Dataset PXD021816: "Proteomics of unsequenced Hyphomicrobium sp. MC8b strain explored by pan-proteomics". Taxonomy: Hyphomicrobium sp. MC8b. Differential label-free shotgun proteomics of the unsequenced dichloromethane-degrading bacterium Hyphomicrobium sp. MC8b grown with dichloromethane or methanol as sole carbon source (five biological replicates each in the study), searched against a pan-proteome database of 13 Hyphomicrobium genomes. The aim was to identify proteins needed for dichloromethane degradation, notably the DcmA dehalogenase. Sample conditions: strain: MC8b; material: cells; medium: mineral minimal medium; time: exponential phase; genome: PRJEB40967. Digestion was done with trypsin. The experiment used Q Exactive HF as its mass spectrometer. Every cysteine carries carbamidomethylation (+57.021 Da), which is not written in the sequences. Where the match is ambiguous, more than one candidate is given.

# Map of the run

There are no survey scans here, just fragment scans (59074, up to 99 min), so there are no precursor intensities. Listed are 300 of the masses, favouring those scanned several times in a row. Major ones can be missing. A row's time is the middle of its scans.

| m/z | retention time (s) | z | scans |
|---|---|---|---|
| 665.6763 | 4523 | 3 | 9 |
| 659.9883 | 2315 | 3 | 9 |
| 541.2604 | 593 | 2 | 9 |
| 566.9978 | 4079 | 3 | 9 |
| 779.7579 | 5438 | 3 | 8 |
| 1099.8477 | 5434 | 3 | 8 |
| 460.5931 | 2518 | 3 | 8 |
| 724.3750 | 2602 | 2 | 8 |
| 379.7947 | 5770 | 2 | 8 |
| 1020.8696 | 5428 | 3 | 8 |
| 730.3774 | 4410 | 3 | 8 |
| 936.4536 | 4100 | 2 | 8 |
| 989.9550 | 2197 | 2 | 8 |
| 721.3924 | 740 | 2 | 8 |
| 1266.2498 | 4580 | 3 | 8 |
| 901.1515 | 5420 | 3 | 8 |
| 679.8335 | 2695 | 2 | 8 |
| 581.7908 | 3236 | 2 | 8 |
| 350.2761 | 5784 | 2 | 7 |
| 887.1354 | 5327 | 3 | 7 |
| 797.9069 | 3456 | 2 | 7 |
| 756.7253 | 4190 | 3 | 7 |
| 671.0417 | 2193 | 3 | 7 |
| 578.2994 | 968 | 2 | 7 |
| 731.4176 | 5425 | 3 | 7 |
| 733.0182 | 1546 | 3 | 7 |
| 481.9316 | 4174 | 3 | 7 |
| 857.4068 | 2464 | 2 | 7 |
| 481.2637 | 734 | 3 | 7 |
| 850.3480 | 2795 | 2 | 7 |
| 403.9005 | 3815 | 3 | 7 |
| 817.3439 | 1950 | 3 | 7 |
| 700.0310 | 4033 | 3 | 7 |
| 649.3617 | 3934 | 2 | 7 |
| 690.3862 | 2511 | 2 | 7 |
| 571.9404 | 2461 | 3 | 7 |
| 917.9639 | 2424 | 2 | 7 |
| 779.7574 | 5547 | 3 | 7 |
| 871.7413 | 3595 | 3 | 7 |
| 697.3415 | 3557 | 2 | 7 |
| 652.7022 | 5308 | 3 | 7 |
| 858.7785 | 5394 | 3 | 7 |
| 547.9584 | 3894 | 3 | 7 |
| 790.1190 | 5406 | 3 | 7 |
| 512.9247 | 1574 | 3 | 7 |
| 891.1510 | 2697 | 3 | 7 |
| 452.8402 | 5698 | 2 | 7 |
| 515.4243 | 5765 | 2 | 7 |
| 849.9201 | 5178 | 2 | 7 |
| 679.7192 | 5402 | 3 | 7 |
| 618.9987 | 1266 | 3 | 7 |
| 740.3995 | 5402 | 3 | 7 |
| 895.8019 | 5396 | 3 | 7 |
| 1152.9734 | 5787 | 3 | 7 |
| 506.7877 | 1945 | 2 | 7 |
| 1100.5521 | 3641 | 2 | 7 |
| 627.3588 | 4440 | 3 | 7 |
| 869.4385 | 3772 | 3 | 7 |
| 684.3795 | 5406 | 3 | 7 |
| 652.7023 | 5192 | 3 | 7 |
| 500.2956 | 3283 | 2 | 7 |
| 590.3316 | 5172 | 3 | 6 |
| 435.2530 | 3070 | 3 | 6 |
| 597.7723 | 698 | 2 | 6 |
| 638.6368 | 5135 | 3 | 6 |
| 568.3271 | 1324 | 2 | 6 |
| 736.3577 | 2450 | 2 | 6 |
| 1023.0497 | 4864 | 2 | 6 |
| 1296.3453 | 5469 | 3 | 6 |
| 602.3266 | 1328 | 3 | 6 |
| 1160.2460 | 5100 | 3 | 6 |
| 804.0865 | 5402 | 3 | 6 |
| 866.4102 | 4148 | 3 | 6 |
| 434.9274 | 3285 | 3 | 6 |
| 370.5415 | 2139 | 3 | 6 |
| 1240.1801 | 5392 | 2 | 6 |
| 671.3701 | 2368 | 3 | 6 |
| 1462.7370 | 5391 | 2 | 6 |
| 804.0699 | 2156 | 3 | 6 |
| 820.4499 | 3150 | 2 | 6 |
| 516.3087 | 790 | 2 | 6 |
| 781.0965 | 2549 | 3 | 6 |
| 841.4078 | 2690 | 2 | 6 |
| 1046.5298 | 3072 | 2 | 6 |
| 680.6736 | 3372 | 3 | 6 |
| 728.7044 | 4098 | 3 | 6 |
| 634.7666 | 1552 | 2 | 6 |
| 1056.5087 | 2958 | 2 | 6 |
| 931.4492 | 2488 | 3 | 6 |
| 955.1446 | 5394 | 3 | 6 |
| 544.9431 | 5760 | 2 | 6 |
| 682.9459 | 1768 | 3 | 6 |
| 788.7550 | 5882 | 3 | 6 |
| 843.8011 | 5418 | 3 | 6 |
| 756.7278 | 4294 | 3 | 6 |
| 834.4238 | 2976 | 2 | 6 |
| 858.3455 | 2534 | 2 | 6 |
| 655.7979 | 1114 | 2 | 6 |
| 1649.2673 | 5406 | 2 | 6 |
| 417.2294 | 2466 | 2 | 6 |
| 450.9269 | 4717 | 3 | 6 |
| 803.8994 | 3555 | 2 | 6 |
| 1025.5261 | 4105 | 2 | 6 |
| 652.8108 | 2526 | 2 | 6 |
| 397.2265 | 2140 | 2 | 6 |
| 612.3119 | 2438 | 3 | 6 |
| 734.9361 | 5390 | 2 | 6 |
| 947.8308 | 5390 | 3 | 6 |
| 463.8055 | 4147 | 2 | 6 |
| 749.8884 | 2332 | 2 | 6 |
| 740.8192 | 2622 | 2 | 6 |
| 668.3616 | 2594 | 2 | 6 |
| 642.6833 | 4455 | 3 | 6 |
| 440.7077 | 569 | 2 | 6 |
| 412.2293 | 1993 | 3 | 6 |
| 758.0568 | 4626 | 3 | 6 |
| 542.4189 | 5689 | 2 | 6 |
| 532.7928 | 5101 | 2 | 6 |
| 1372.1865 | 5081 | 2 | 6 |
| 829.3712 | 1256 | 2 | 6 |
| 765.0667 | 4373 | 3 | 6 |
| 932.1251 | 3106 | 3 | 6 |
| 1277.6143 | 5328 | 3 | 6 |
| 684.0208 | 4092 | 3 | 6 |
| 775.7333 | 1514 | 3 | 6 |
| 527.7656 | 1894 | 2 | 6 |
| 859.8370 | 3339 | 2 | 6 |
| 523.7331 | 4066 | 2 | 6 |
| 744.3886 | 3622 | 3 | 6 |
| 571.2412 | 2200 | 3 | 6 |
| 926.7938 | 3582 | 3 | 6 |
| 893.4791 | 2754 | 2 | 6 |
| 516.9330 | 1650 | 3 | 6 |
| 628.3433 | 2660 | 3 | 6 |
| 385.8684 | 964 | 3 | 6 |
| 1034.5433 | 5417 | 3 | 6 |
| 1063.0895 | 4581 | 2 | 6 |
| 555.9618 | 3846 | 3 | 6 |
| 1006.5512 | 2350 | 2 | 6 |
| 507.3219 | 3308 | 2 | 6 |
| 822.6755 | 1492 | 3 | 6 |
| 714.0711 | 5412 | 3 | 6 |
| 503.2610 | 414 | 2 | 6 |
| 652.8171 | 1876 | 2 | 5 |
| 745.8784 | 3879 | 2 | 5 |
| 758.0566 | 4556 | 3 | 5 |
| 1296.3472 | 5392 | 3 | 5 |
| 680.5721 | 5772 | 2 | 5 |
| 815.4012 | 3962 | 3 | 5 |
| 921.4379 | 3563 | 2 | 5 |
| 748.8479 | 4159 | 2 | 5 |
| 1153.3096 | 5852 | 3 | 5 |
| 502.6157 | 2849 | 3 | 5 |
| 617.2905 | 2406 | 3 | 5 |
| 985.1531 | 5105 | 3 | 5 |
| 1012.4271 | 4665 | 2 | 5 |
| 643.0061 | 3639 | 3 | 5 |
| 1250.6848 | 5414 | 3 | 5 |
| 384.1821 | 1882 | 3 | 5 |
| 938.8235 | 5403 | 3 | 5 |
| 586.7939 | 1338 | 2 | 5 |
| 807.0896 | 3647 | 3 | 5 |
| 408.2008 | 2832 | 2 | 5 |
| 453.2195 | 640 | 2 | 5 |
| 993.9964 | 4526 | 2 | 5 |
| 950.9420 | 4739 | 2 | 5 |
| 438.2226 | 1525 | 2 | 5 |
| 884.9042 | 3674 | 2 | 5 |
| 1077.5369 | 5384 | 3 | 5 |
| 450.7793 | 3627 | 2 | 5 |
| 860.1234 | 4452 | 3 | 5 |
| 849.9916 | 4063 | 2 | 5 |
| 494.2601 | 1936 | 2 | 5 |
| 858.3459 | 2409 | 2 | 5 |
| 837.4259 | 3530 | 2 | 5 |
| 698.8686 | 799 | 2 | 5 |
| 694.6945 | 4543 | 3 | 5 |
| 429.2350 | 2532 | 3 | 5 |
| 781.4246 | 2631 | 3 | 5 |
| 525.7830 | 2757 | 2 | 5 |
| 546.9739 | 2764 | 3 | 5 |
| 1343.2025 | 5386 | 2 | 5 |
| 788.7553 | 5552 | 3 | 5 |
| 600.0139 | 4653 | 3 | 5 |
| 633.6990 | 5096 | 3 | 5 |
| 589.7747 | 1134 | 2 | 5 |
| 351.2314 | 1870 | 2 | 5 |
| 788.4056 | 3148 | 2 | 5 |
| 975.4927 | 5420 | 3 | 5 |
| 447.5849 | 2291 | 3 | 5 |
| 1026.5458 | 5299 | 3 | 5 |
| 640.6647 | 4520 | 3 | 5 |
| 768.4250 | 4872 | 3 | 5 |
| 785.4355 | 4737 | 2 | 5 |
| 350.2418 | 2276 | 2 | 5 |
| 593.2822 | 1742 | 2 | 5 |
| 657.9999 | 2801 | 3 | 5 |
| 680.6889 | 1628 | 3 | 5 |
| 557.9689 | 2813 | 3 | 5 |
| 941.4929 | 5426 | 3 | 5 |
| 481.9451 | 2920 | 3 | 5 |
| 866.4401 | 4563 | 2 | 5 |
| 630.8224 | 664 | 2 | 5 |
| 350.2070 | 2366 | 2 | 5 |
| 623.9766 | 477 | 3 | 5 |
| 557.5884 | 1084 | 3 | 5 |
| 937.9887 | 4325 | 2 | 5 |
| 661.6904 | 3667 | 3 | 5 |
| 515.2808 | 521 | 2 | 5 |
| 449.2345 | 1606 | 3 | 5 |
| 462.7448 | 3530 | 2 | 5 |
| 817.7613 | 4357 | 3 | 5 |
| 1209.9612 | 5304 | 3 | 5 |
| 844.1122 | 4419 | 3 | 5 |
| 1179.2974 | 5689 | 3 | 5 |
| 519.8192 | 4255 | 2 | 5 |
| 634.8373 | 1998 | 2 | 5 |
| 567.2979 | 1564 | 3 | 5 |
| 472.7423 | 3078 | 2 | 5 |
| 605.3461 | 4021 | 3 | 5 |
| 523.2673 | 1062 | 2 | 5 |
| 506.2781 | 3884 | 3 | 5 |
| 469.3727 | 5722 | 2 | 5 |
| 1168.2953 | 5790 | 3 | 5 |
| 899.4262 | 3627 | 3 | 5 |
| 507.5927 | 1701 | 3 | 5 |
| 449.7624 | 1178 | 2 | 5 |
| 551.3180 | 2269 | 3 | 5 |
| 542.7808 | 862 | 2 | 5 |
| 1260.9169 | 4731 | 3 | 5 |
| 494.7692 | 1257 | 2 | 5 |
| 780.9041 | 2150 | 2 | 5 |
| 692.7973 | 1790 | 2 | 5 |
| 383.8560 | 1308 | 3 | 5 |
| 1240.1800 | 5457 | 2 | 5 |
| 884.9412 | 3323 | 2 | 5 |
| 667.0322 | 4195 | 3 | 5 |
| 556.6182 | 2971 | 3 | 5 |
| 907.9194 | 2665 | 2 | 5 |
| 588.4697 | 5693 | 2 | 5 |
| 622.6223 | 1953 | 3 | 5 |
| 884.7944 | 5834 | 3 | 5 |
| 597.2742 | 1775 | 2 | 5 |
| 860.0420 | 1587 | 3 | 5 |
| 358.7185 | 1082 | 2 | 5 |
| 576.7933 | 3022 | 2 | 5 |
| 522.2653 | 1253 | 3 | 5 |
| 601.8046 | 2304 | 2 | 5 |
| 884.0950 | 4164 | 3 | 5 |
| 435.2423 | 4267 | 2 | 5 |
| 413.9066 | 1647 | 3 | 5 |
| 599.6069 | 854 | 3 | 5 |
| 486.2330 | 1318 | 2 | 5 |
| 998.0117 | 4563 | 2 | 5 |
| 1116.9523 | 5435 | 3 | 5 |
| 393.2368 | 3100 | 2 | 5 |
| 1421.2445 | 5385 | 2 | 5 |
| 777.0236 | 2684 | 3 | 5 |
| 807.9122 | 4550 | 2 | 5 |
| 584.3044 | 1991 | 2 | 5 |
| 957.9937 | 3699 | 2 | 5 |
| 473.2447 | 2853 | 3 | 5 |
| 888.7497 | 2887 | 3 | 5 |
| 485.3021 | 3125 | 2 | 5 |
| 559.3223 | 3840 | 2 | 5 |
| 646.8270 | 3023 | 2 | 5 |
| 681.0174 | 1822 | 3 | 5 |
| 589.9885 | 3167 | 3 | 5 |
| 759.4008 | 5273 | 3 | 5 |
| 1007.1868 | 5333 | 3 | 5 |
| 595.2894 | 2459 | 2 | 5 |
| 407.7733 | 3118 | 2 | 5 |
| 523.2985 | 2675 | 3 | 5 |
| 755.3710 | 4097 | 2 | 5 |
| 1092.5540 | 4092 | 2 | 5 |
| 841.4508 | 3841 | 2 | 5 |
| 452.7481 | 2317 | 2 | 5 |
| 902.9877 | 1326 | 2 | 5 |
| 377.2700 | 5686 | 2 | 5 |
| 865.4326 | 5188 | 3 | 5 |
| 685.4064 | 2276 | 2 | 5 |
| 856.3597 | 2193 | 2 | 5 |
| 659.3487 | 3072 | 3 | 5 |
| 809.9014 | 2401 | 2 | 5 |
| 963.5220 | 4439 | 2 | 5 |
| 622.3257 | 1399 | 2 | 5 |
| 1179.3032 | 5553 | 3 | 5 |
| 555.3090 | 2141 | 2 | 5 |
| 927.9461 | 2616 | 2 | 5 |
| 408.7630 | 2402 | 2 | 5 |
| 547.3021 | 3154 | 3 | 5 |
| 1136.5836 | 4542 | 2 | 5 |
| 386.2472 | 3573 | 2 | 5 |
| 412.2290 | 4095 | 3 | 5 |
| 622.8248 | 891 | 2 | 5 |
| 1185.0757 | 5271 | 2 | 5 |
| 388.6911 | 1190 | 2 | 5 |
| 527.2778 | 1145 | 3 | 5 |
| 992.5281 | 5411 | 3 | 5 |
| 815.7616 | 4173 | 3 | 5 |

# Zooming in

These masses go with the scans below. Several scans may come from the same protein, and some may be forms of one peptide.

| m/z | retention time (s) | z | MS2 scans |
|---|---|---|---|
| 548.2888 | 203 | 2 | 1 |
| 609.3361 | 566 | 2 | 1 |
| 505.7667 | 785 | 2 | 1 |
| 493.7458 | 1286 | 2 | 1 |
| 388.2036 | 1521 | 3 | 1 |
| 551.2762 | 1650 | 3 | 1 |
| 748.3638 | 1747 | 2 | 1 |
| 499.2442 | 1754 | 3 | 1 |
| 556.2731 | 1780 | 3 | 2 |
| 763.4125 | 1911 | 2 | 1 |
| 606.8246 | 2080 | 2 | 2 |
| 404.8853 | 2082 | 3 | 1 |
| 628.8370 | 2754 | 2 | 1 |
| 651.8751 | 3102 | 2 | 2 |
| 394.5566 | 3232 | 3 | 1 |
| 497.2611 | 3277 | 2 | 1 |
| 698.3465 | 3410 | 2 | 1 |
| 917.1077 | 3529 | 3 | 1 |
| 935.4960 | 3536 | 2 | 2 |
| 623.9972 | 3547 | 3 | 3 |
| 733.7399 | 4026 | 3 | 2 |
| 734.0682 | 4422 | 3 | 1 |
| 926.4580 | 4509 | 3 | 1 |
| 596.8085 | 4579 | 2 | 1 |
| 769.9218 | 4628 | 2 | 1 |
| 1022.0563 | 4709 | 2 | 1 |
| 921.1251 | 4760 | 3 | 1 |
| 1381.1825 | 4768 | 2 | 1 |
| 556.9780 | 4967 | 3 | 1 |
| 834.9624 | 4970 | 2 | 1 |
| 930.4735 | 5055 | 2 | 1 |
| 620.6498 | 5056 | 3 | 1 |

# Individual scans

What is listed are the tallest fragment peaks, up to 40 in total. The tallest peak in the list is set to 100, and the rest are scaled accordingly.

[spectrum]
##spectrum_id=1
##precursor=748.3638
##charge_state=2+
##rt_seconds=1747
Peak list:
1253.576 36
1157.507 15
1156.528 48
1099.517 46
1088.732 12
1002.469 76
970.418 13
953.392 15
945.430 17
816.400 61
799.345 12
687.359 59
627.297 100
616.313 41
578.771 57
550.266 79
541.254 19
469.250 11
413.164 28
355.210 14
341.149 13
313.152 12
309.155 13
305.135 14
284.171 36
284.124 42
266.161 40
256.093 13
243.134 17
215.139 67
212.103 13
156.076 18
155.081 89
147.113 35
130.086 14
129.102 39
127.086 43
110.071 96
Peaks accounted for:
147.113 → y1
284.171 → y2
355.210 → y3
469.250 → y4
616.313 → y5
687.359 → y6
816.400 → y7
945.430 → y8
1002.469 → y9
1099.517 → y10
550.266 → y10(2+)
1156.528 → y11
578.771 → y11(2+)
1253.576 → y12
627.297 → y12(2+)
243.134 → b2
129.102 → y1-H2O
130.086 → y1-NH3
266.161 → y2-H2O
541.254 → y10-H2O(2+)
215.139 → a2
127.086 → internal PG-CO
155.081 → internal PG
212.103 → internal GPG
284.124 → internal EPG
309.155 → internal PGPG
413.164 → internal PGEE
110.071 → imm(H)
Sequence: IEPGPGEEAFNAHK (firm, 99%)
From: Polyphosphate kinase (ppk, A0A1I7NQ91, Hyphomicrobium facile) (or a close relative)

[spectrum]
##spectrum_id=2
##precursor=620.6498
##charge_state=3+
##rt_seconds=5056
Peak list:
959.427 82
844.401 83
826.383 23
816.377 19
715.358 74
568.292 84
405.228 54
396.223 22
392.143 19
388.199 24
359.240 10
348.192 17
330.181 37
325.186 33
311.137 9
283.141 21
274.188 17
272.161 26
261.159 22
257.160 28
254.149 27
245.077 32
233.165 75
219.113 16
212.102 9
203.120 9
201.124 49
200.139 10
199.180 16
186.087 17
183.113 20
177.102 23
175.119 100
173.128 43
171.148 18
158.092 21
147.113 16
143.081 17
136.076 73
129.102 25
Peaks accounted for:
175.119 → y1
274.188 → y2
405.228 → y3
203.120 → y3(2+)
568.292 → y4
715.358 → y5
844.401 → y6
959.427 → y7
261.159 → b2
348.192 → b3
158.092 → y1-NH3
257.160 → y2-NH3
388.199 → y3-NH3
826.383 → y6-H2O
330.181 → b3-H2O
233.165 → a2
143.081 → internal AA
173.128 → internal LS-CO
183.113 → internal LS-H2O
186.087 → internal AN
201.124 → internal LS
245.077 → internal DE
254.149 → internal SIA-H2O
272.161 → internal SIA
311.137 → internal FY
392.143 → internal DEF
136.076 → imm(Y)
Sequence: FLSIAAANLDEFYMVR (firm, 99%)
From: a variant or close relative of Polyphosphate kinase (ppk, A0A1I7NQ91, Hyphomicrobium facile)

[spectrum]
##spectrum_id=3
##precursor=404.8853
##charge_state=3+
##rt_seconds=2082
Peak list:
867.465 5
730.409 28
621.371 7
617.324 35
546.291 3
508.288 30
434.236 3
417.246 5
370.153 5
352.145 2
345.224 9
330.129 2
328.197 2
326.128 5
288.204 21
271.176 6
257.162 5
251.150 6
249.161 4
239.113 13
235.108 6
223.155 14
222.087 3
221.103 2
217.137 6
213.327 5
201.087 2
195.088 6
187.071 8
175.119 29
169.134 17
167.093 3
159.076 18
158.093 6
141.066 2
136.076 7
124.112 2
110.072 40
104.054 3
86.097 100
Peaks accounted for:
175.119 → y1
288.204 → y2
417.246 → y3
546.291 → y4
617.324 → y5
730.409 → y6
867.465 → y7
434.236 → y7(2+)
158.093 → y1-NH3
271.176 → y2-NH3
217.137 → a2
201.087 → internal AE
221.103 → internal TH-H2O
223.155 → internal HI-CO
239.113 → internal TH
251.150 → internal HI
330.129 → internal AEE
352.145 → internal MTH-H2O
370.153 → internal MTH
86.097 → imm(L/I)
104.054 → imm(M)
110.072 → imm(H)
Sequence: IMTHIAEEIR (firm, 99%)
From: Polyphosphate kinase (ppk, A0A1I7NQ91, Hyphomicrobium facile)

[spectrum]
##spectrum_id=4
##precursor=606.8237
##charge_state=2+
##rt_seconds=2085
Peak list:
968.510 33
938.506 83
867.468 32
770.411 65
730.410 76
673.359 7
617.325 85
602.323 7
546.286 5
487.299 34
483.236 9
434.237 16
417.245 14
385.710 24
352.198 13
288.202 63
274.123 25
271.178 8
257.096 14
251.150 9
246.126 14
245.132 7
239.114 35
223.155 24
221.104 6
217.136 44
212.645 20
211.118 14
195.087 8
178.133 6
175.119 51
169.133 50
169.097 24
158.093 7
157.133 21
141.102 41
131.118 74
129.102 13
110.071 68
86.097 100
The same neutral mass as scan 3, in a different charge state and at about the same time. The peaks in common include scan 3's y1, y2, y3, y4, y5, y6, y7 and y7(2+).
Peaks accounted for:
175.119 → y1
288.202 → y2
417.245 → y3
546.286 → y4
617.325 → y5
730.410 → y6
867.468 → y7
434.237 → y7(2+)
968.510 → y8
245.132 → b2
483.236 → b4
158.093 → y1-NH3
271.178 → y2-NH3
217.136 → a2
211.118 → internal TH-CO
221.104 → internal TH-H2O
223.155 → internal HI-CO
239.114 → internal TH
251.150 → internal HI
352.198 → internal THI
86.097 → imm(L/I)
110.071 → imm(H)
Sequence: IMTHIAEEIR (firm, 99%)
From: Polyphosphate kinase (ppk, A0A1I7NQ91, Hyphomicrobium facile)

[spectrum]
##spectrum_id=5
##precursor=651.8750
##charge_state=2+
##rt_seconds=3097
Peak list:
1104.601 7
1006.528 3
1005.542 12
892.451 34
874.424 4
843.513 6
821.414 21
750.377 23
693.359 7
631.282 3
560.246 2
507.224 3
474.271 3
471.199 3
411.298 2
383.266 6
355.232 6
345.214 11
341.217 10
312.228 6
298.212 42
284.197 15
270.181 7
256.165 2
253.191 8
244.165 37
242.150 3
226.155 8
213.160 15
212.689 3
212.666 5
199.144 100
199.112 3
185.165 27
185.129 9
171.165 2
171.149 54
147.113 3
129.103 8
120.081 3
Peaks accounted for:
147.113 → y1
244.165 → y2
345.214 → y3
693.359 → y7
750.377 → y8
821.414 → y9
892.451 → y10
1005.542 → y11
1104.601 → y12
199.144 → b2
298.212 → b3
411.298 → b4
129.103 → y1-H2O
226.155 → y2-H2O
474.271 → y4-H2O
171.149 → a2
185.129 → internal IA
185.165 → internal VI-CO
213.160 → internal VI
256.165 → internal IAA
284.197 → internal VIA
312.228 → internal VVI
355.232 → internal VIAA
383.266 → internal VVIA
120.081 → imm(F)
Sequence: VVVIAAGGGSFTPK (firm, 99%)

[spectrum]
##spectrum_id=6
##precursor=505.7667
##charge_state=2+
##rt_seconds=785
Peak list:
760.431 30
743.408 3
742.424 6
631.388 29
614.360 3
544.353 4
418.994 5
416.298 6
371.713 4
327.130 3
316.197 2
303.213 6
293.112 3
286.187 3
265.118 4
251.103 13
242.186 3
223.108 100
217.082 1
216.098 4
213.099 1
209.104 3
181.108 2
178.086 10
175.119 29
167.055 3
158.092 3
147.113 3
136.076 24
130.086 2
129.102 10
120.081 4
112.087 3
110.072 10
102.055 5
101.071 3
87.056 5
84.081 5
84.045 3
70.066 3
Peaks accounted for:
175.119 → y1
303.213 → y2
416.298 → y3
544.353 → y4
631.388 → y5
316.197 → y5(2+)
760.431 → y6
251.103 → b2
158.092 → y1-NH3
286.187 → y2-NH3
614.360 → y5-NH3
742.424 → y6-H2O
743.408 → y6-NH3
371.713 → y6-H2O(2+)
223.108 → a2
216.098 → internal SQ
217.082 → internal ES
242.186 → internal LK
265.118 → internal YE-CO
293.112 → internal YE
84.045 → imm(E-H2O)
84.081 → imm(K-NH3)
101.071 → imm(Q)
102.055 → imm(E)
112.087 → imm(R-NH3)
136.076 → imm(Y)
Sequence: SYESQLKR (firm, 99%)
From: Polyphosphate kinase (ppk, A0A1I7NQ91, Hyphomicrobium facile)

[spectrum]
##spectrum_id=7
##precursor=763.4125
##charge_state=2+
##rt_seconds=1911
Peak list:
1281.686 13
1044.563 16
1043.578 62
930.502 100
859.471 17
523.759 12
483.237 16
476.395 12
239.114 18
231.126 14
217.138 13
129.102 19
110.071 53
Against scan 3, this peptide measures about 313.18 Da heavier. Moved by the same mass: scan 3's y4 to 859.471 (y7 here), y5 to 930.502 (y8 here), y6 to 1043.578 (y9 here).
Peaks accounted for:
859.471 → y7
930.502 → y8
1043.578 → y9
1281.686 → y11
483.237 → b4
129.102 → y1-H2O
217.138 → a2
239.114 → internal TH
110.071 → imm(H)
Sequence: IMTHIAEEIRNAK (good, 90%)
From: Polyphosphate kinase (ppk, A0A1I7NQ91, Hyphomicrobium facile)

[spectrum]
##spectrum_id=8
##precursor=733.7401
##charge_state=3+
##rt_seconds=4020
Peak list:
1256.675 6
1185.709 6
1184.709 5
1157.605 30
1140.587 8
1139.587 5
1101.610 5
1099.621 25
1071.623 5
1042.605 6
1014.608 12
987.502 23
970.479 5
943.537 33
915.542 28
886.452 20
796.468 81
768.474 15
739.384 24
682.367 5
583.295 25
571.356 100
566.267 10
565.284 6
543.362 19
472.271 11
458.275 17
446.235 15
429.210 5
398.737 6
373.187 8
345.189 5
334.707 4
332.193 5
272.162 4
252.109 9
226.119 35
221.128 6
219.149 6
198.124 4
Peaks accounted for:
332.193 → y3
446.235 → y4
583.295 → y5
682.367 → y6
739.384 → y7
886.452 → y8
987.502 → y9
1157.605 → y11
1256.675 → y12
345.189 → b3
458.275 → b4
571.356 → b5
334.707 → b6(2+)
796.468 → b7
398.737 → b7(2+)
943.537 → b8
472.271 → b8(2+)
1042.605 → b9
1099.621 → b10
429.210 → y4-NH3
566.267 → y5-NH3
970.479 → y9-NH3
1139.587 → y11-H2O
1140.587 → y11-NH3
221.128 → b4-NH3(2+)
543.362 → a5
768.474 → a7
915.542 → a8
1014.608 → a9
198.124 → internal PQ-CO
226.119 → internal PQ
252.109 → internal HN
272.162 → internal GLT
373.187 → internal PQF
Sequence: RSTILPQFVGLTFGVHNGQK (firm, 99%)
From: Small ribosomal subunit protein uS19 (rpsS, A0A1I7ND53, Hyphomicrobium facile)

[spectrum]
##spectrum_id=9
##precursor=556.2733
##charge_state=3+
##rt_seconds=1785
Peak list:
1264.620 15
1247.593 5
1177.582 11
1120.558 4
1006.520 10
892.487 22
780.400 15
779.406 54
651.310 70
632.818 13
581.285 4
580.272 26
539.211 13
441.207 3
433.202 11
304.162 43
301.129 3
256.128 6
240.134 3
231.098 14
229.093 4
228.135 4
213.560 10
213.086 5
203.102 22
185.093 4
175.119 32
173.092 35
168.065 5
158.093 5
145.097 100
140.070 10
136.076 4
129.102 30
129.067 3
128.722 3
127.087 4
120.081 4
Peaks accounted for: none made
Sequence: no reliable match

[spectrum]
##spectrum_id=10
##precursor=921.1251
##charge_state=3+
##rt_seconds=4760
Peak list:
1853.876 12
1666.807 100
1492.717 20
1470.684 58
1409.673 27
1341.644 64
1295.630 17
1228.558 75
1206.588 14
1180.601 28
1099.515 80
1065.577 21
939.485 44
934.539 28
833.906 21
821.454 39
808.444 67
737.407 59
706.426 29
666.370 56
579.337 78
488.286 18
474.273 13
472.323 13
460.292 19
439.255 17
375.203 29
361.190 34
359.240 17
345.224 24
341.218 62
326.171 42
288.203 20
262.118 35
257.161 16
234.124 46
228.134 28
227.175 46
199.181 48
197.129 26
Peaks accounted for:
288.203 → y2
345.224 → y3
579.337 → y5
666.370 → y6
737.407 → y7
808.444 → y8
939.485 → y9
1099.515 → y10
1228.558 → y11
1341.644 → y12
1470.684 → y13
1666.807 → y15
833.906 → y15(2+)
227.175 → b2
341.218 → b3
488.286 → b4
199.181 → a2
460.292 → a4
197.129 → internal PV
228.134 → internal LN
234.124 → internal NF-CO
262.118 → internal NF
326.171 → internal EPV
361.190 → internal NFV
375.203 → internal LNF
439.255 → internal PVEL
474.273 → internal LNFV
Sequence: ILNFVTGYGEPVELECMAASPHGIR as its M+1 isotope (firm, 99%)
From: Polyphosphate kinase (ppk, A0A1I7NQ91, Hyphomicrobium facile)

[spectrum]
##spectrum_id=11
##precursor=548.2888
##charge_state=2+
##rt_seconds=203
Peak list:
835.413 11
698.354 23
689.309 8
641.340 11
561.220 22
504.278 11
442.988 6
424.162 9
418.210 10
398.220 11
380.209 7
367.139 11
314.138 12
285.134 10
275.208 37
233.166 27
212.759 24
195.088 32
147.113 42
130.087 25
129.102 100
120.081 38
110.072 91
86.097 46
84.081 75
Peaks accounted for:
147.113 → y1
275.208 → y2
504.278 → y5
641.340 → y6
698.354 → y7
835.413 → y8
418.210 → y8(2+)
398.220 → b3
129.102 → y1-H2O
130.087 → y1-NH3
380.209 → b3-H2O
233.166 → a2
195.088 → internal HG
285.134 → internal FH
367.139 → internal HGGD
84.081 → imm(K-NH3)
86.097 → imm(L/I)
110.072 → imm(H)
120.081 → imm(F)
Sequence: IFHGHGGDKK (good, 95%)
From: Small ribosomal subunit protein uS19 (rpsS, A0A1I7ND53, Hyphomicrobium facile)

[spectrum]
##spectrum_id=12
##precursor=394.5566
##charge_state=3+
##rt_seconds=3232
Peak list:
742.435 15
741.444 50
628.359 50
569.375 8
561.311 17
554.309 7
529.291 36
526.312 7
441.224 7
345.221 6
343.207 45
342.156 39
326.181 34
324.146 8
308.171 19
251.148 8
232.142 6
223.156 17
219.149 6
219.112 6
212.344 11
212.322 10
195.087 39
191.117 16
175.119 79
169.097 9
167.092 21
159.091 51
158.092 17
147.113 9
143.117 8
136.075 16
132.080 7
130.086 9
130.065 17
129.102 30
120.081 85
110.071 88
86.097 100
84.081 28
Peaks accounted for:
175.119 → y1
343.207 → y3
529.291 → y4
628.359 → y5
741.444 → y6
441.224 → b4
554.309 → b5
158.092 → y1-NH3
326.181 → y3-NH3
219.149 → a2
526.312 → a5
167.092 → internal GH-CO
169.097 → internal PA
195.087 → internal GH
223.156 → internal HL-CO
251.148 → internal HL
308.171 → internal GHL
342.156 → internal FGH
86.097 → imm(L/I)
110.071 → imm(H)
120.081 → imm(F)
159.091 → imm(W)
Sequence: VFGHLVWPAR (good, 85%); anything else (speculative, 15%)

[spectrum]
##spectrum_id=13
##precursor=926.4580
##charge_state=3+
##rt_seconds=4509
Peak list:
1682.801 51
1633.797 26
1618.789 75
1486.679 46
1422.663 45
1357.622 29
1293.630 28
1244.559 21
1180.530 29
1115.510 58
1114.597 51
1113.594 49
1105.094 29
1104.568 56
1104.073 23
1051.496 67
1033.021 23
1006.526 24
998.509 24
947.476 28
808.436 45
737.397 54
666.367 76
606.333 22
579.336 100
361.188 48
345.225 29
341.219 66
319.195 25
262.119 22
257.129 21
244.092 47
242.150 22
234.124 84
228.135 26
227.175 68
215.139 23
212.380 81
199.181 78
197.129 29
Peaks accounted for:
345.225 → y3
579.336 → y5
666.367 → y6
737.397 → y7
808.436 → y8
1115.510 → y10
1244.559 → y11
1357.622 → y12
1486.679 → y13
1682.801 → y15
227.175 → b2
341.219 → b3
1293.630 → y12-CH4SO
199.181 → a2
197.129 → internal PV
228.135 → internal LN
234.124 → internal NF-CO
262.119 → internal NF
361.188 → internal NFV
Sequence: ILNFVTGYGEPVELECM[Oxidation]AASPHGIR as its M+1 isotope (firm, 99%)
From: Polyphosphate kinase (ppk, A0A1I7NQ91, Hyphomicrobium facile)

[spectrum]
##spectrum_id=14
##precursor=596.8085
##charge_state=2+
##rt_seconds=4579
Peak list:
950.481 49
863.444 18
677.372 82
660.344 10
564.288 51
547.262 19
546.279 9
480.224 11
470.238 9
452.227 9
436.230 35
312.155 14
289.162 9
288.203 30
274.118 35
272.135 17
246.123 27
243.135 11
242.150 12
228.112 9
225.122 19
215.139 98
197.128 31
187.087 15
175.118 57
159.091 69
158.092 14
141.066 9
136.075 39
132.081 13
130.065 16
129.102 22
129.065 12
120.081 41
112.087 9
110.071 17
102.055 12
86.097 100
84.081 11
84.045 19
Peaks accounted for:
175.118 → y1
289.162 → y2
436.230 → y3
564.288 → y4
677.372 → y5
863.444 → y6
950.481 → y7
243.135 → b2
158.092 → y1-NH3
272.135 → y2-NH3
546.279 → y4-H2O
547.262 → y4-NH3
660.344 → y5-NH3
225.122 → b2-H2O
312.155 → b3-H2O
102.055 → a1
215.139 → a2
242.150 → internal LQ
246.123 → internal SW-CO
274.118 → internal SW
84.045 → imm(E-H2O)
86.097 → imm(L/I)
112.087 → imm(R-NH3)
120.081 → imm(F)
159.091 → imm(W)
Sequence: ELSWLQFNR (firm, 99%)
From: Polyphosphate kinase (ppk, A0A1I7NQ91, Hyphomicrobium facile)

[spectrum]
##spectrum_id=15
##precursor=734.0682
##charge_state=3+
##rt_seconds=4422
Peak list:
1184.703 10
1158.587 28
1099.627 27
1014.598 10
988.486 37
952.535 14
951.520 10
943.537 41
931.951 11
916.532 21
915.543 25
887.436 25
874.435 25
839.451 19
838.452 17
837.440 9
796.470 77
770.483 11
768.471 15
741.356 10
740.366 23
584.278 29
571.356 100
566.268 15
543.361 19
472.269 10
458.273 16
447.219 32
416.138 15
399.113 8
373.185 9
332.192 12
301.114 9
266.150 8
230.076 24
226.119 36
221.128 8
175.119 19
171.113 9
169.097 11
Against scan 8, this peptide measures about 0.98 Da heavier. The peaks in common include that scan's b4, b5, b7, b8, b8(2+), b10 and y3. Moved by the same mass: scan 8's y4 to 447.219, y5 to 584.278, y7 to 740.366, y8 to 887.436, y9 to 988.486.
Peaks accounted for:
332.192 → y3
447.219 → y4
584.278 → y5
740.366 → y7
887.436 → y8
988.486 → y9
1158.587 → y11
458.273 → b4
571.356 → b5
796.470 → b7
943.537 → b8
472.269 → b8(2+)
1099.627 → b10
221.128 → b4-NH3(2+)
543.361 → a5
768.471 → a7
915.543 → a8
171.113 → internal GL
226.119 → internal PQ
301.114 → internal N[Deamidated]GQ
373.185 → internal PQF
Sequence: RSTILPQFVGLTFGVHN[Deamidated]GQK (firm, 98%)
From: Small ribosomal subunit protein uS19 (rpsS, A0A1I7ND53, Hyphomicrobium facile)

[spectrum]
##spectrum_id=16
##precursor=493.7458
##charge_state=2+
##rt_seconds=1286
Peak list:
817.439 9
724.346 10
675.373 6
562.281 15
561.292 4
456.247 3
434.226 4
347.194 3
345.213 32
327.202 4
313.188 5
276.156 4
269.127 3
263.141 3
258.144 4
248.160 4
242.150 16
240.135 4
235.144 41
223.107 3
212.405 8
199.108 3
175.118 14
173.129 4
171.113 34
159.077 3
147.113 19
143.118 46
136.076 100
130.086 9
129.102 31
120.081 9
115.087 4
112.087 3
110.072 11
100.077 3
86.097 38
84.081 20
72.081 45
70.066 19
Peaks accounted for:
147.113 → y1
248.160 → y2
345.213 → y3
561.292 → y5
724.346 → y6
263.141 → b2
129.102 → y1-H2O
130.086 → y1-NH3
327.202 → y3-H2O
456.247 → y4-H2O
235.144 → a2
171.113 → internal PT-CO
199.108 → internal PT
70.066 → imm(P)
72.081 → imm(V)
84.081 → imm(K-NH3)
136.076 → imm(Y)
Sequence: YVYSEPTK (good, 85%); anything else (speculative, 15%)
From: Transglutaminase-like enzyme, putative cysteine protease (SAMN04488557_3096, A0A1I7NRI2, Hyphomicrobium facile)

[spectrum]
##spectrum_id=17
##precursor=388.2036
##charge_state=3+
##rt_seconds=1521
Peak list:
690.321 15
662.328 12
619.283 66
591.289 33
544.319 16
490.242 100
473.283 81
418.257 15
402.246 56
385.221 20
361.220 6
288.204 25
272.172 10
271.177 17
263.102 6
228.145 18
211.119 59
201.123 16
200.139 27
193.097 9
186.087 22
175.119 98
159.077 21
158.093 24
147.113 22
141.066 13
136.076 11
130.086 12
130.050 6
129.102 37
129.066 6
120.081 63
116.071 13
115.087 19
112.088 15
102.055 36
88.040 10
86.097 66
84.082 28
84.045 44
Peaks accounted for:
175.119 → y1
288.204 → y2
402.246 → y3
473.283 → y4
544.319 → y5
228.145 → b2
490.242 → b4
619.283 → b5
690.321 → b6
158.093 → y1-NH3
271.177 → y2-NH3
385.221 → y3-NH3
211.119 → b2-NH3
591.289 → a5
662.328 → a6
186.087 → internal AN
263.102 → internal FD
84.045 → imm(E-H2O)
86.097 → imm(L/I)
88.040 → imm(D)
102.055 → imm(E)
112.088 → imm(R-NH3)
120.081 → imm(F)
Sequence: ARFDEAANIR (firm, 99%)
From: Polyphosphate kinase (ppk, A0A1I7NQ91, Hyphomicrobium facile)

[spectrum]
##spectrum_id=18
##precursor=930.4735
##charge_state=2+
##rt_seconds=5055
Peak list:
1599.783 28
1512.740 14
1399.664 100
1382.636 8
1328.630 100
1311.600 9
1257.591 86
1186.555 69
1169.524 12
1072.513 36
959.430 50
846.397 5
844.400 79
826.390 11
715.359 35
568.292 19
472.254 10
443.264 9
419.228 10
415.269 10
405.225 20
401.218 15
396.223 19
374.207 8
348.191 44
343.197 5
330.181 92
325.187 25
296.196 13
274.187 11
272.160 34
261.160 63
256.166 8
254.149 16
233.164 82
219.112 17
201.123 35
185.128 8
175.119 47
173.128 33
Same neutral mass as scan 2, in a different charge state and at about the same time. Shared peaks include scan 2's b3, y1, y2, y3, y4, y5, y6 and y7.
Peaks accounted for:
175.119 → y1
274.187 → y2
405.225 → y3
568.292 → y4
715.359 → y5
844.400 → y6
959.430 → y7
1072.513 → y8
1186.555 → y9
1257.591 → y10
1328.630 → y11
1399.664 → y12
1512.740 → y13
1599.783 → y14
261.160 → b2
348.191 → b3
826.390 → y6-H2O
1169.524 → y9-NH3
1311.600 → y11-NH3
1382.636 → y12-NH3
330.181 → b3-H2O
443.264 → b4-H2O
233.164 → a2
173.128 → internal LS-CO
185.128 → internal IA
201.123 → internal LS
254.149 → internal SIA-H2O
256.166 → internal IAA
272.160 → internal SIA
343.197 → internal SIAA
Sequence: FLSIAAANLDEFYMVR (firm, 99%)
From: a variant or close relative of Polyphosphate kinase (ppk, A0A1I7NQ91, Hyphomicrobium facile)

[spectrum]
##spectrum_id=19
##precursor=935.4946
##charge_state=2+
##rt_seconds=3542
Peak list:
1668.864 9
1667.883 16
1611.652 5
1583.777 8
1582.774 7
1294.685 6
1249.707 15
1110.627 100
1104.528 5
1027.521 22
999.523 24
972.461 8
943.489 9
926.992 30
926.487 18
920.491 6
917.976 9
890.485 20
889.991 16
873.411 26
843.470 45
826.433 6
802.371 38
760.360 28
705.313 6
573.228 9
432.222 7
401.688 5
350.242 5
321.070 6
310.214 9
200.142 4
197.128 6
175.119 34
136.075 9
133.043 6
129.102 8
Peaks accounted for:
175.119 → y1
843.470 → y8
1110.627 → y11
760.360 → b6
1027.521 → b9
1294.685 → b12
1582.774 → b15
1249.707 → y12-NH3
999.523 → a9
926.487 → precursor-H2O(2+)
321.070 → internal CC
133.043 → imm(C(cam))
926.992 → precursor-H2O(2+) 13C
1583.777 → b15 13C
Sequence: GICCLRPGIPGLSSNIR (good, 90%)
From: Polyphosphate kinase (ppk, A0A1I7NQ91, Hyphomicrobium facile)

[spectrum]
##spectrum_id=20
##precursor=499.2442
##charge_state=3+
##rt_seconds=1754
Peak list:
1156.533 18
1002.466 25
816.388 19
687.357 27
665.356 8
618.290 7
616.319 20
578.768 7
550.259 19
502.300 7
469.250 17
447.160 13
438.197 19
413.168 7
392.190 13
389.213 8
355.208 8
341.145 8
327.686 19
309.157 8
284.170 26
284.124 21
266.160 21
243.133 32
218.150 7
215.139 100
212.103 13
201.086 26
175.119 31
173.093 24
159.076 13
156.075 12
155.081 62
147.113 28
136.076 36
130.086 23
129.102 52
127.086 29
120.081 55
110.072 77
Same neutral mass as scan 1, in a different charge state and at about the same time. The peaks in common include that scan's y3, y4, y5, y6, y9, y10(2+), y11 and y11(2+).
Peaks accounted for:
147.113 → y1
284.170 → y2
355.208 → y3
469.250 → y4
616.319 → y5
687.357 → y6
1002.466 → y9
550.259 → y10(2+)
1156.533 → y11
578.768 → y11(2+)
243.133 → b2
129.102 → y1-H2O
130.086 → y1-NH3
266.160 → y2-H2O
618.290 → y12-H2O(2+)
215.139 → a2
127.086 → internal PG-CO
155.081 → internal PG
173.093 → internal EA-CO
201.086 → internal EA
212.103 → internal GPG
284.124 → internal EPG
309.157 → internal PGPG
341.145 → internal GPGE
413.168 → internal PGEE
438.197 → internal PGPGE
110.072 → imm(H)
120.081 → imm(F)
Sequence: IEPGPGEEAFNAHK (firm, 99%)
From: Polyphosphate kinase (ppk, A0A1I7NQ91, Hyphomicrobium facile) (or a close relative)

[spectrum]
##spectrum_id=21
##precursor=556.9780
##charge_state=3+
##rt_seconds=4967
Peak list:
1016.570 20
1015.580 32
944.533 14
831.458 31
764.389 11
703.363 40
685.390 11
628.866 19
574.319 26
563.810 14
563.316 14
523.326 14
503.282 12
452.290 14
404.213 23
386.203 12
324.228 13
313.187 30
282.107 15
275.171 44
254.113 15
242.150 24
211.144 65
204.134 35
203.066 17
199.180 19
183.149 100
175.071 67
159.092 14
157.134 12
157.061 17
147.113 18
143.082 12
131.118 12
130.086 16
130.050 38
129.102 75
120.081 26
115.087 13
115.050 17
Peaks accounted for:
147.113 → y1
204.134 → y2
275.171 → y3
404.213 → y4
503.282 → y5
574.319 → y6
703.363 → y7
831.458 → y8
944.533 → y9
1015.580 → y10
628.866 → y12(2+)
203.066 → b2
129.102 → y1-H2O
130.086 → y1-NH3
386.203 → y4-H2O
563.316 → y11-H2O(2+)
563.810 → y11-NH3(2+)
282.107 → b3-H2O
175.071 → a2
183.149 → internal PI-CO
211.144 → internal PI
242.150 → internal IQ
313.187 → internal IQA
324.228 → internal PII
452.290 → internal PIIQ
523.326 → internal PIIQA
Sequence: DSPIIQALKEAVEAGK (firm, 99%)
From: Polyphosphate kinase (ppk, A0A1I7NQ91, Hyphomicrobium facile)

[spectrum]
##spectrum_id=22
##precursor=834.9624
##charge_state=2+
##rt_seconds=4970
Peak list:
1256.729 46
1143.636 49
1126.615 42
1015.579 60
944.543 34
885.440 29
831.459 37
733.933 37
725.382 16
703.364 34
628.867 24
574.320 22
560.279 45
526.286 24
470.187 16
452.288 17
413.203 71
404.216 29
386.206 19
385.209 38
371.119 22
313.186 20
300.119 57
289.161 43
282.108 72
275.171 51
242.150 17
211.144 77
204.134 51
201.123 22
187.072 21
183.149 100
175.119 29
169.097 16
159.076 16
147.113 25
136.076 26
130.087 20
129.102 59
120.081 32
The same neutral mass as scan 21, at another charge and at about the same time. The peaks in common include scan 21's y3, y4, y6, y7, y8, y9, y10 and y12(2+).
Peaks accounted for:
147.113 → y1
204.134 → y2
275.171 → y3
404.216 → y4
574.320 → y6
703.364 → y7
831.459 → y8
944.543 → y9
1015.579 → y10
1143.636 → y11
1256.729 → y12
628.867 → y12(2+)
733.933 → y14(2+)
300.119 → b3
413.203 → b4
526.286 → b5
725.382 → b7
129.102 → y1-H2O
130.087 → y1-NH3
386.206 → y4-H2O
1126.615 → y11-NH3
282.108 → b3-H2O
385.209 → a4
183.149 → internal PI-CO
211.144 → internal PI
242.150 → internal IQ
313.186 → internal IQA
452.288 → internal PIIQ
Sequence: DSPIIQALKEAVEAGK (firm, 99%)
From: Polyphosphate kinase (ppk, A0A1I7NQ91, Hyphomicrobium facile)

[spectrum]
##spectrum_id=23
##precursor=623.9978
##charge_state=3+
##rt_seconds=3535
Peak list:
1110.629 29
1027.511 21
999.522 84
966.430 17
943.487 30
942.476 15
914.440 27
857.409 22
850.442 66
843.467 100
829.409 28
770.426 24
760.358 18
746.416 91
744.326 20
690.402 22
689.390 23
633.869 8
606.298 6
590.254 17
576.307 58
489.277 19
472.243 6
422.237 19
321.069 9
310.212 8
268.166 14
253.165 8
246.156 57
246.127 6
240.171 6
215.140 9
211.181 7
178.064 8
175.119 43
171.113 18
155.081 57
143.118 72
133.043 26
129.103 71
Same neutral mass as scan 19, in a different charge state and at about the same time. Shared peaks include that scan's b6, b9, y1, y8 and y11.
Peaks accounted for:
175.119 → y1
489.277 → y4
576.307 → y5
689.390 → y6
746.416 → y7
843.467 → y8
422.237 → y8(2+)
1110.629 → y11
633.869 → y12(2+)
690.402 → y13(2+)
770.426 → y14(2+)
850.442 → y15(2+)
171.113 → b2
760.358 → b6
857.409 → b7
914.440 → b8
1027.511 → b9
472.243 → y4-NH3
143.118 → a2
999.522 → a9
155.081 → internal PG
268.166 → internal PGI
321.069 → internal CC
590.254 → internal CCLR
133.043 → imm(C(cam))
Sequence: GICCLRPGIPGLSSNIR (firm, 99%)
From: Polyphosphate kinase (ppk, A0A1I7NQ91, Hyphomicrobium facile)

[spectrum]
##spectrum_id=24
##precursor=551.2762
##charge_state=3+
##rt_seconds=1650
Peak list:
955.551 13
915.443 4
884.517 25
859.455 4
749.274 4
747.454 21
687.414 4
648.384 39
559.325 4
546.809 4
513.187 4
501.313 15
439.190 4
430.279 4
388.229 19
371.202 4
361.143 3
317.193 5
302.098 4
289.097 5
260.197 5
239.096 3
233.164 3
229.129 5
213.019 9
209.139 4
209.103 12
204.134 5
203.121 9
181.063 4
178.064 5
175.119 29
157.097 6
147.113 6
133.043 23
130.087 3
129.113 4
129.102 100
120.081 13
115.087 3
Peaks accounted for:
175.119 → y1
317.193 → y3
388.229 → y4
501.313 → y5
648.384 → y6
747.454 → y7
884.517 → y8
955.551 → y9
546.809 → y10(2+)
157.097 → b2
229.129 → y2-NH3
371.202 → y4-NH3
129.102 → a2
209.103 → internal HA
289.097 → internal CQ
120.081 → imm(F)
129.113 → imm(R)
133.043 → imm(C(cam))
Sequence: GVCQDHAHVFIAAAR (firm, 99%)
From: Transglutaminase-like enzyme, putative cysteine protease (SAMN04488557_3096, A0A1I7NRI2, Hyphomicrobium facile)

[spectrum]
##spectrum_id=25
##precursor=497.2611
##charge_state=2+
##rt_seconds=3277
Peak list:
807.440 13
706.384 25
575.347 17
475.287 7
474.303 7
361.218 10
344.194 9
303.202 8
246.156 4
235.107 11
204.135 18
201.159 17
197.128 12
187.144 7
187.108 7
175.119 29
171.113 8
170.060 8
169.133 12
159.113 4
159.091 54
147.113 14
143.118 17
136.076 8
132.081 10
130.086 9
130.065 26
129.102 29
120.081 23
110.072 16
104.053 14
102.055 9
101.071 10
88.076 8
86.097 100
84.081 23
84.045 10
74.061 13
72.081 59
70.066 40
Peaks accounted for: none made
Sequence: none found

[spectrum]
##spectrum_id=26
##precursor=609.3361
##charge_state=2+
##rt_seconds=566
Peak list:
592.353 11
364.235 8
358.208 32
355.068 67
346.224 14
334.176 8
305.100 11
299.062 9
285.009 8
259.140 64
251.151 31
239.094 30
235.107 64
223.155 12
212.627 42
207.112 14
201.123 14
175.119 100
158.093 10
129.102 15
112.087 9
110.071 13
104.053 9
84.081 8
Peaks accounted for: none made
Sequence: no confident match

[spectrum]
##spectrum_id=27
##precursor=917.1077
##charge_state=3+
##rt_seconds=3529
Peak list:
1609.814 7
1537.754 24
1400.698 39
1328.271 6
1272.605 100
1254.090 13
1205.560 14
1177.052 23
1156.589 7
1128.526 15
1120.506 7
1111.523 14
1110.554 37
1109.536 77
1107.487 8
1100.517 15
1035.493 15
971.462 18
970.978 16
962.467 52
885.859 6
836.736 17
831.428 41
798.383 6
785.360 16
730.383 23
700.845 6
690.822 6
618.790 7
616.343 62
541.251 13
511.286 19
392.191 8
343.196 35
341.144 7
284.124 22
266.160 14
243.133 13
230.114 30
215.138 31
Relative to scan 1, this peptide measures about 1253.59 Da heavier. Recurring here: that scan's b2. Moved by the same mass, divided by the ion's charge: that scan's y1 to 1400.698 (y12 here), y2 to 1537.754 (y13 here), y10(2+) to 1177.052 (y21(2+) here), y11(2+) to 1205.560 (y22(2+) here), y12(2+) to 1254.090 (y23(2+) here).
Peaks accounted for:
616.343 → y6
730.383 → y7
831.428 → y8
962.467 → y9
1109.536 → y10
1272.605 → y11
1400.698 → y12
700.845 → y12(2+)
1537.754 → y13
970.978 → y17(2+)
1035.493 → y18(2+)
1128.526 → y20(2+)
1177.052 → y21(2+)
1205.560 → y22(2+)
1254.090 → y23(2+)
243.133 → b2
1107.487 → b20-NH3(2+)
215.138 → a2
266.160 → internal HK
284.124 → internal EPG
341.144 → internal GPGE
Sequence: IEPGPGEEAFNAHKYFMTNPSLSGR (firm, 99%)
From: Polyphosphate kinase (ppk, A0A1I7NQ91, Hyphomicrobium facile) (or a close relative)

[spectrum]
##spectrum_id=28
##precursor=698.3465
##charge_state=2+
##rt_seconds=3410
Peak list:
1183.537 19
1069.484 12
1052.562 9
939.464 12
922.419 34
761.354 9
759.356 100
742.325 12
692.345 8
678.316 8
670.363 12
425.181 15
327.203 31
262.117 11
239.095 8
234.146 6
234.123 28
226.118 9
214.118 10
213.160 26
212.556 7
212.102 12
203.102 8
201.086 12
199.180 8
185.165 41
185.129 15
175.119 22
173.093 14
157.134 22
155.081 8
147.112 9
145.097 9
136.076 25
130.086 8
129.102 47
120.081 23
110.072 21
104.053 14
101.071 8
Peaks accounted for:
175.119 → y1
759.356 → y7
922.419 → y8
1069.484 → y9
1183.537 → y10
213.160 → b2
327.203 → b3
742.325 → y7-NH3
185.165 → a2
212.102 → internal PN
214.118 → internal VN
234.123 → internal NF-CO
262.117 → internal NF
425.181 → internal NFY
101.071 → imm(Q)
104.053 → imm(M)
120.081 → imm(F)
136.076 → imm(Y)
Sequence: LVNFYPNMQGGR (good, 90%)
From: DUF3971 domain-containing protein (HYPDE_35383, N0B6U7, Hyphomicrobium denitrificans)

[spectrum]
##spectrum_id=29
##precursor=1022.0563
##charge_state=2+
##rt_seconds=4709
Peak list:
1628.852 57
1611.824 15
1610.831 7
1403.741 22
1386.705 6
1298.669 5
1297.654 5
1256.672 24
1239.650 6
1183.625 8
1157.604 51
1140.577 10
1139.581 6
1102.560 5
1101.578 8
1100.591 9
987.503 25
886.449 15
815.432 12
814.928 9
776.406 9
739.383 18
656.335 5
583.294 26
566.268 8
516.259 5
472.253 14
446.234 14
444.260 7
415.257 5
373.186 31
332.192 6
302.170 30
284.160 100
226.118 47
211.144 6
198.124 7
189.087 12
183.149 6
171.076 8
Compared with scan 8, this peptide measures about 156.10 Da lighter. The peaks in common include that scan's y3, y4, y5, y7, y8, y9, y11 and y12. Moved by the same mass: that scan's b3 to 189.087 (b2 here), b4 to 302.170 (b3 here), b5 to 415.257 (b4 here).
Peaks accounted for:
332.192 → y3
446.234 → y4
583.294 → y5
739.383 → y7
886.449 → y8
987.503 → y9
1100.591 → y10
1157.604 → y11
1256.672 → y12
1403.741 → y13
1628.852 → y15
814.928 → y15(2+)
189.087 → b2
302.170 → b3
415.257 → b4
566.268 → y5-NH3
1140.577 → y11-NH3
1239.650 → y12-NH3
1386.705 → y13-NH3
1610.831 → y15-H2O
1611.824 → y15-NH3
171.076 → b2-H2O
284.160 → b3-H2O
183.149 → internal LP-CO
198.124 → internal PQ-CO
211.144 → internal LP
226.118 → internal PQ
373.186 → internal PQF
472.253 → internal PQFV
815.432 → y15(2+) 13C
Sequence: STILPQFVGLTFGVHNGQK (firm, 99%)
From: Small ribosomal subunit protein uS19 (rpsS, A0A1I7ND53, Hyphomicrobium facile)

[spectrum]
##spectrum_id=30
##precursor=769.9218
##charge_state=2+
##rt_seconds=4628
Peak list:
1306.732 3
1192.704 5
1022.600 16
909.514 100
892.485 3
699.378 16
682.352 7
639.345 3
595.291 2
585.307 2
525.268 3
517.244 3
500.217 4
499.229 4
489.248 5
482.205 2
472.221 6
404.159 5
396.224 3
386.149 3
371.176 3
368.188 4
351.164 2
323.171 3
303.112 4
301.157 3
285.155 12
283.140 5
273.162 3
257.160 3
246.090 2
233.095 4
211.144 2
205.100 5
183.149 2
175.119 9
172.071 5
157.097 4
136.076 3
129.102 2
Peaks accounted for:
175.119 → y1
699.378 → y6
909.514 → y8
1022.600 → y9
1192.704 → y11
233.095 → b2
404.159 → b4
517.244 → b5
682.352 → y6-NH3
892.485 → y8-NH3
386.149 → b4-H2O
499.229 → b5-H2O
500.217 → b5-NH3
205.100 → a2
489.248 → a5
172.071 → internal NG
183.149 → internal IP-CO
211.144 → internal IP
246.090 → internal MN
283.140 → internal PGQ
285.155 → internal NGL
303.112 → internal MNG
396.224 → internal IPGQ
525.268 → internal PGQLE
Sequence: TMNGLIPIPGQLER (firm, 99%)
From: Polyphosphate kinase (ppk, A0A1I7NQ91, Hyphomicrobium facile)

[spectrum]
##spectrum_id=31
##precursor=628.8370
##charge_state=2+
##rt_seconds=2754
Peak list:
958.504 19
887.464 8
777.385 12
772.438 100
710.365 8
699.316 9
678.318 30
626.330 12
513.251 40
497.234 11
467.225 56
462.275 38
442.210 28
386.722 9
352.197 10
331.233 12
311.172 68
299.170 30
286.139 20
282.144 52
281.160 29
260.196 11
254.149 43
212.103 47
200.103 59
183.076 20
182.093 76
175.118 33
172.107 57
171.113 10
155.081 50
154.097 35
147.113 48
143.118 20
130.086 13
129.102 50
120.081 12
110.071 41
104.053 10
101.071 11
Peaks accounted for:
147.113 → y1
260.196 → y2
331.233 → y3
462.275 → y4
772.438 → y7
386.722 → y7(2+)
887.464 → y8
958.504 → y9
200.103 → b2
299.170 → b3
129.102 → y1-H2O
130.086 → y1-NH3
182.093 → b2-H2O
183.076 → b2-NH3
281.160 → b3-H2O
282.144 → b3-NH3
352.197 → b4-H2O
467.225 → b5-H2O
678.318 → b7-H2O
777.385 → b8-H2O
101.071 → a1
172.107 → a2
143.118 → internal AV-CO
171.113 → internal AV
212.103 → internal PN
286.139 → internal VAD
311.172 → internal PNV
442.210 → internal PNVM
513.251 → internal PNVMA
626.330 → internal PNVMAI
104.053 → imm(M)
Sequence: QAVADPNVMAIK (firm, 99%)
From: Polyphosphate kinase (ppk, A0A1I7NQ91, Hyphomicrobium facile)

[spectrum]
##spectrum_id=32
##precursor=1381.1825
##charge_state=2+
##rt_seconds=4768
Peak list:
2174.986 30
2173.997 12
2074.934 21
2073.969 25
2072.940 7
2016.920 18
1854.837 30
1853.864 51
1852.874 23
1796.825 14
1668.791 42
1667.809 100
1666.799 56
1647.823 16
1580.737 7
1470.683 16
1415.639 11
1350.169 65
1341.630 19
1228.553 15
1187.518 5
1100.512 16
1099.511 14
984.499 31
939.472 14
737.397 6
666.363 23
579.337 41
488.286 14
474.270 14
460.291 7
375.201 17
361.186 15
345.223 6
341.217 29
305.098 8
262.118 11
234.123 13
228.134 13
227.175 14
Peaks accounted for:
345.223 → y3
579.337 → y5
666.363 → y6
737.397 → y7
939.472 → y9
1099.511 → y10
1228.553 → y11
1341.630 → y12
1470.683 → y13
1666.799 → y15
1852.874 → y17
2072.940 → y19
2173.997 → y20
227.175 → b2
341.217 → b3
488.286 → b4
460.291 → a4
361.186 → internal NFV
375.201 → internal LNF
474.270 → internal LNFV
1100.512 → y10 13C
1667.809 → y15 13C
1853.864 → y17 13C
2174.986 → y20 13C
Sequence: ILNFVTGYGEPVELECMAASPHGIR as its M+1 isotope (firm, 99%)
From: Polyphosphate kinase (ppk, A0A1I7NQ91, Hyphomicrobium facile)

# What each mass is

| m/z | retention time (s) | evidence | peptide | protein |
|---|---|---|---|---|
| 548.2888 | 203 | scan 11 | IFHGHGGDKK | rpsS |
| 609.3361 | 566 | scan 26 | unknown | - |
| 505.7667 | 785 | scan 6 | SYESQLKR | ppk |
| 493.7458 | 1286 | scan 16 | YVYSEPTK | Transglutaminase-like enzyme, putative cysteine protease (A0A1I7NRI2) |
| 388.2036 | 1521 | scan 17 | ARFDEAANIR | ppk |
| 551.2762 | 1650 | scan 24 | GVCQDHAHVFIAAAR | Transglutaminase-like enzyme, putative cysteine protease (A0A1I7NRI2) |
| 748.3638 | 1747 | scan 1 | IEPGPGEEAFNAHK | ppk (or a close relative) |
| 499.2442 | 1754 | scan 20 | IEPGPGEEAFNAHK | ppk (or a close relative) |
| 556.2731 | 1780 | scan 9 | unknown | - |
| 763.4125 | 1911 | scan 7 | IMTHIAEEIRNAK | ppk |
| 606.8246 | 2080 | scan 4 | IMTHIAEEIR | ppk |
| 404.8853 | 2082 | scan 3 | IMTHIAEEIR | ppk |
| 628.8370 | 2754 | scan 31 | QAVADPNVMAIK | ppk |
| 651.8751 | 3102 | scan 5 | VVVIAAGGGSFTPK | - |
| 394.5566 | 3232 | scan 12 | VFGHLVWPAR | - |
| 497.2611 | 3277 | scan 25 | unknown | - |
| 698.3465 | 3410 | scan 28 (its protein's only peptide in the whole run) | LVNFYPNMQGGR | DUF3971 domain-containing protein (N0B6U7) (rests on one peptide) |
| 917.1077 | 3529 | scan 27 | IEPGPGEEAFNAHKYFMTNPSLSGR | ppk (or a close relative) |
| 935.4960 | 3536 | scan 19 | GICCLRPGIPGLSSNIR | ppk |
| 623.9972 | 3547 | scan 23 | GICCLRPGIPGLSSNIR | ppk |
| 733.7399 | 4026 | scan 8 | RSTILPQFVGLTFGVHNGQK | rpsS |
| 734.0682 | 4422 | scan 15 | RSTILPQFVGLTFGVHN[Deamidated]GQK | rpsS |
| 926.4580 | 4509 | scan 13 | ILNFVTGYGEPVELECM[Oxidation]AASPHGIR as its M+1 isotope | ppk |
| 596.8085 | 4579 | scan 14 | ELSWLQFNR | ppk |
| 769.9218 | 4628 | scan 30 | TMNGLIPIPGQLER | ppk |
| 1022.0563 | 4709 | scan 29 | STILPQFVGLTFGVHNGQK | rpsS |
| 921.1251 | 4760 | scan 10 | ILNFVTGYGEPVELECMAASPHGIR as its M+1 isotope | ppk |
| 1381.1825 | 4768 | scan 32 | ILNFVTGYGEPVELECMAASPHGIR as its M+1 isotope | ppk |
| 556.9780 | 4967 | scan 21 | DSPIIQALKEAVEAGK | ppk |
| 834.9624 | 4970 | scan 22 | DSPIIQALKEAVEAGK | ppk |
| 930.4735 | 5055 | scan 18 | FLSIAAANLDEFYMVR | a variant or close relative of ppk |
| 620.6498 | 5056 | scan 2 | FLSIAAANLDEFYMVR | a variant or close relative of ppk |

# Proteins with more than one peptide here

- Scans 1, 2, 3, 4, 6, 7, 10, 13, 14, 17, 18, 19, 20, 21, 22, 23, 27, 30, 31 and 32: 13 peptides of Polyphosphate kinase (ppk, A0A1I7NQ91, Hyphomicrobium facile) or of its close relatives.
- Scans 8, 11, 15 and 29: 3 peptides of Small ribosomal subunit protein uS19 (rpsS, A0A1I7ND53, Hyphomicrobium facile). These scans cover residues 37-56 and 79-88 of its 92 residues.
- Scans 16 and 24: 2 peptides of Transglutaminase-like enzyme, putative cysteine protease (SAMN04488557_3096, A0A1I7NRI2, Hyphomicrobium facile). These scans cover residues 11-18 and 163-177 of its 270 residues.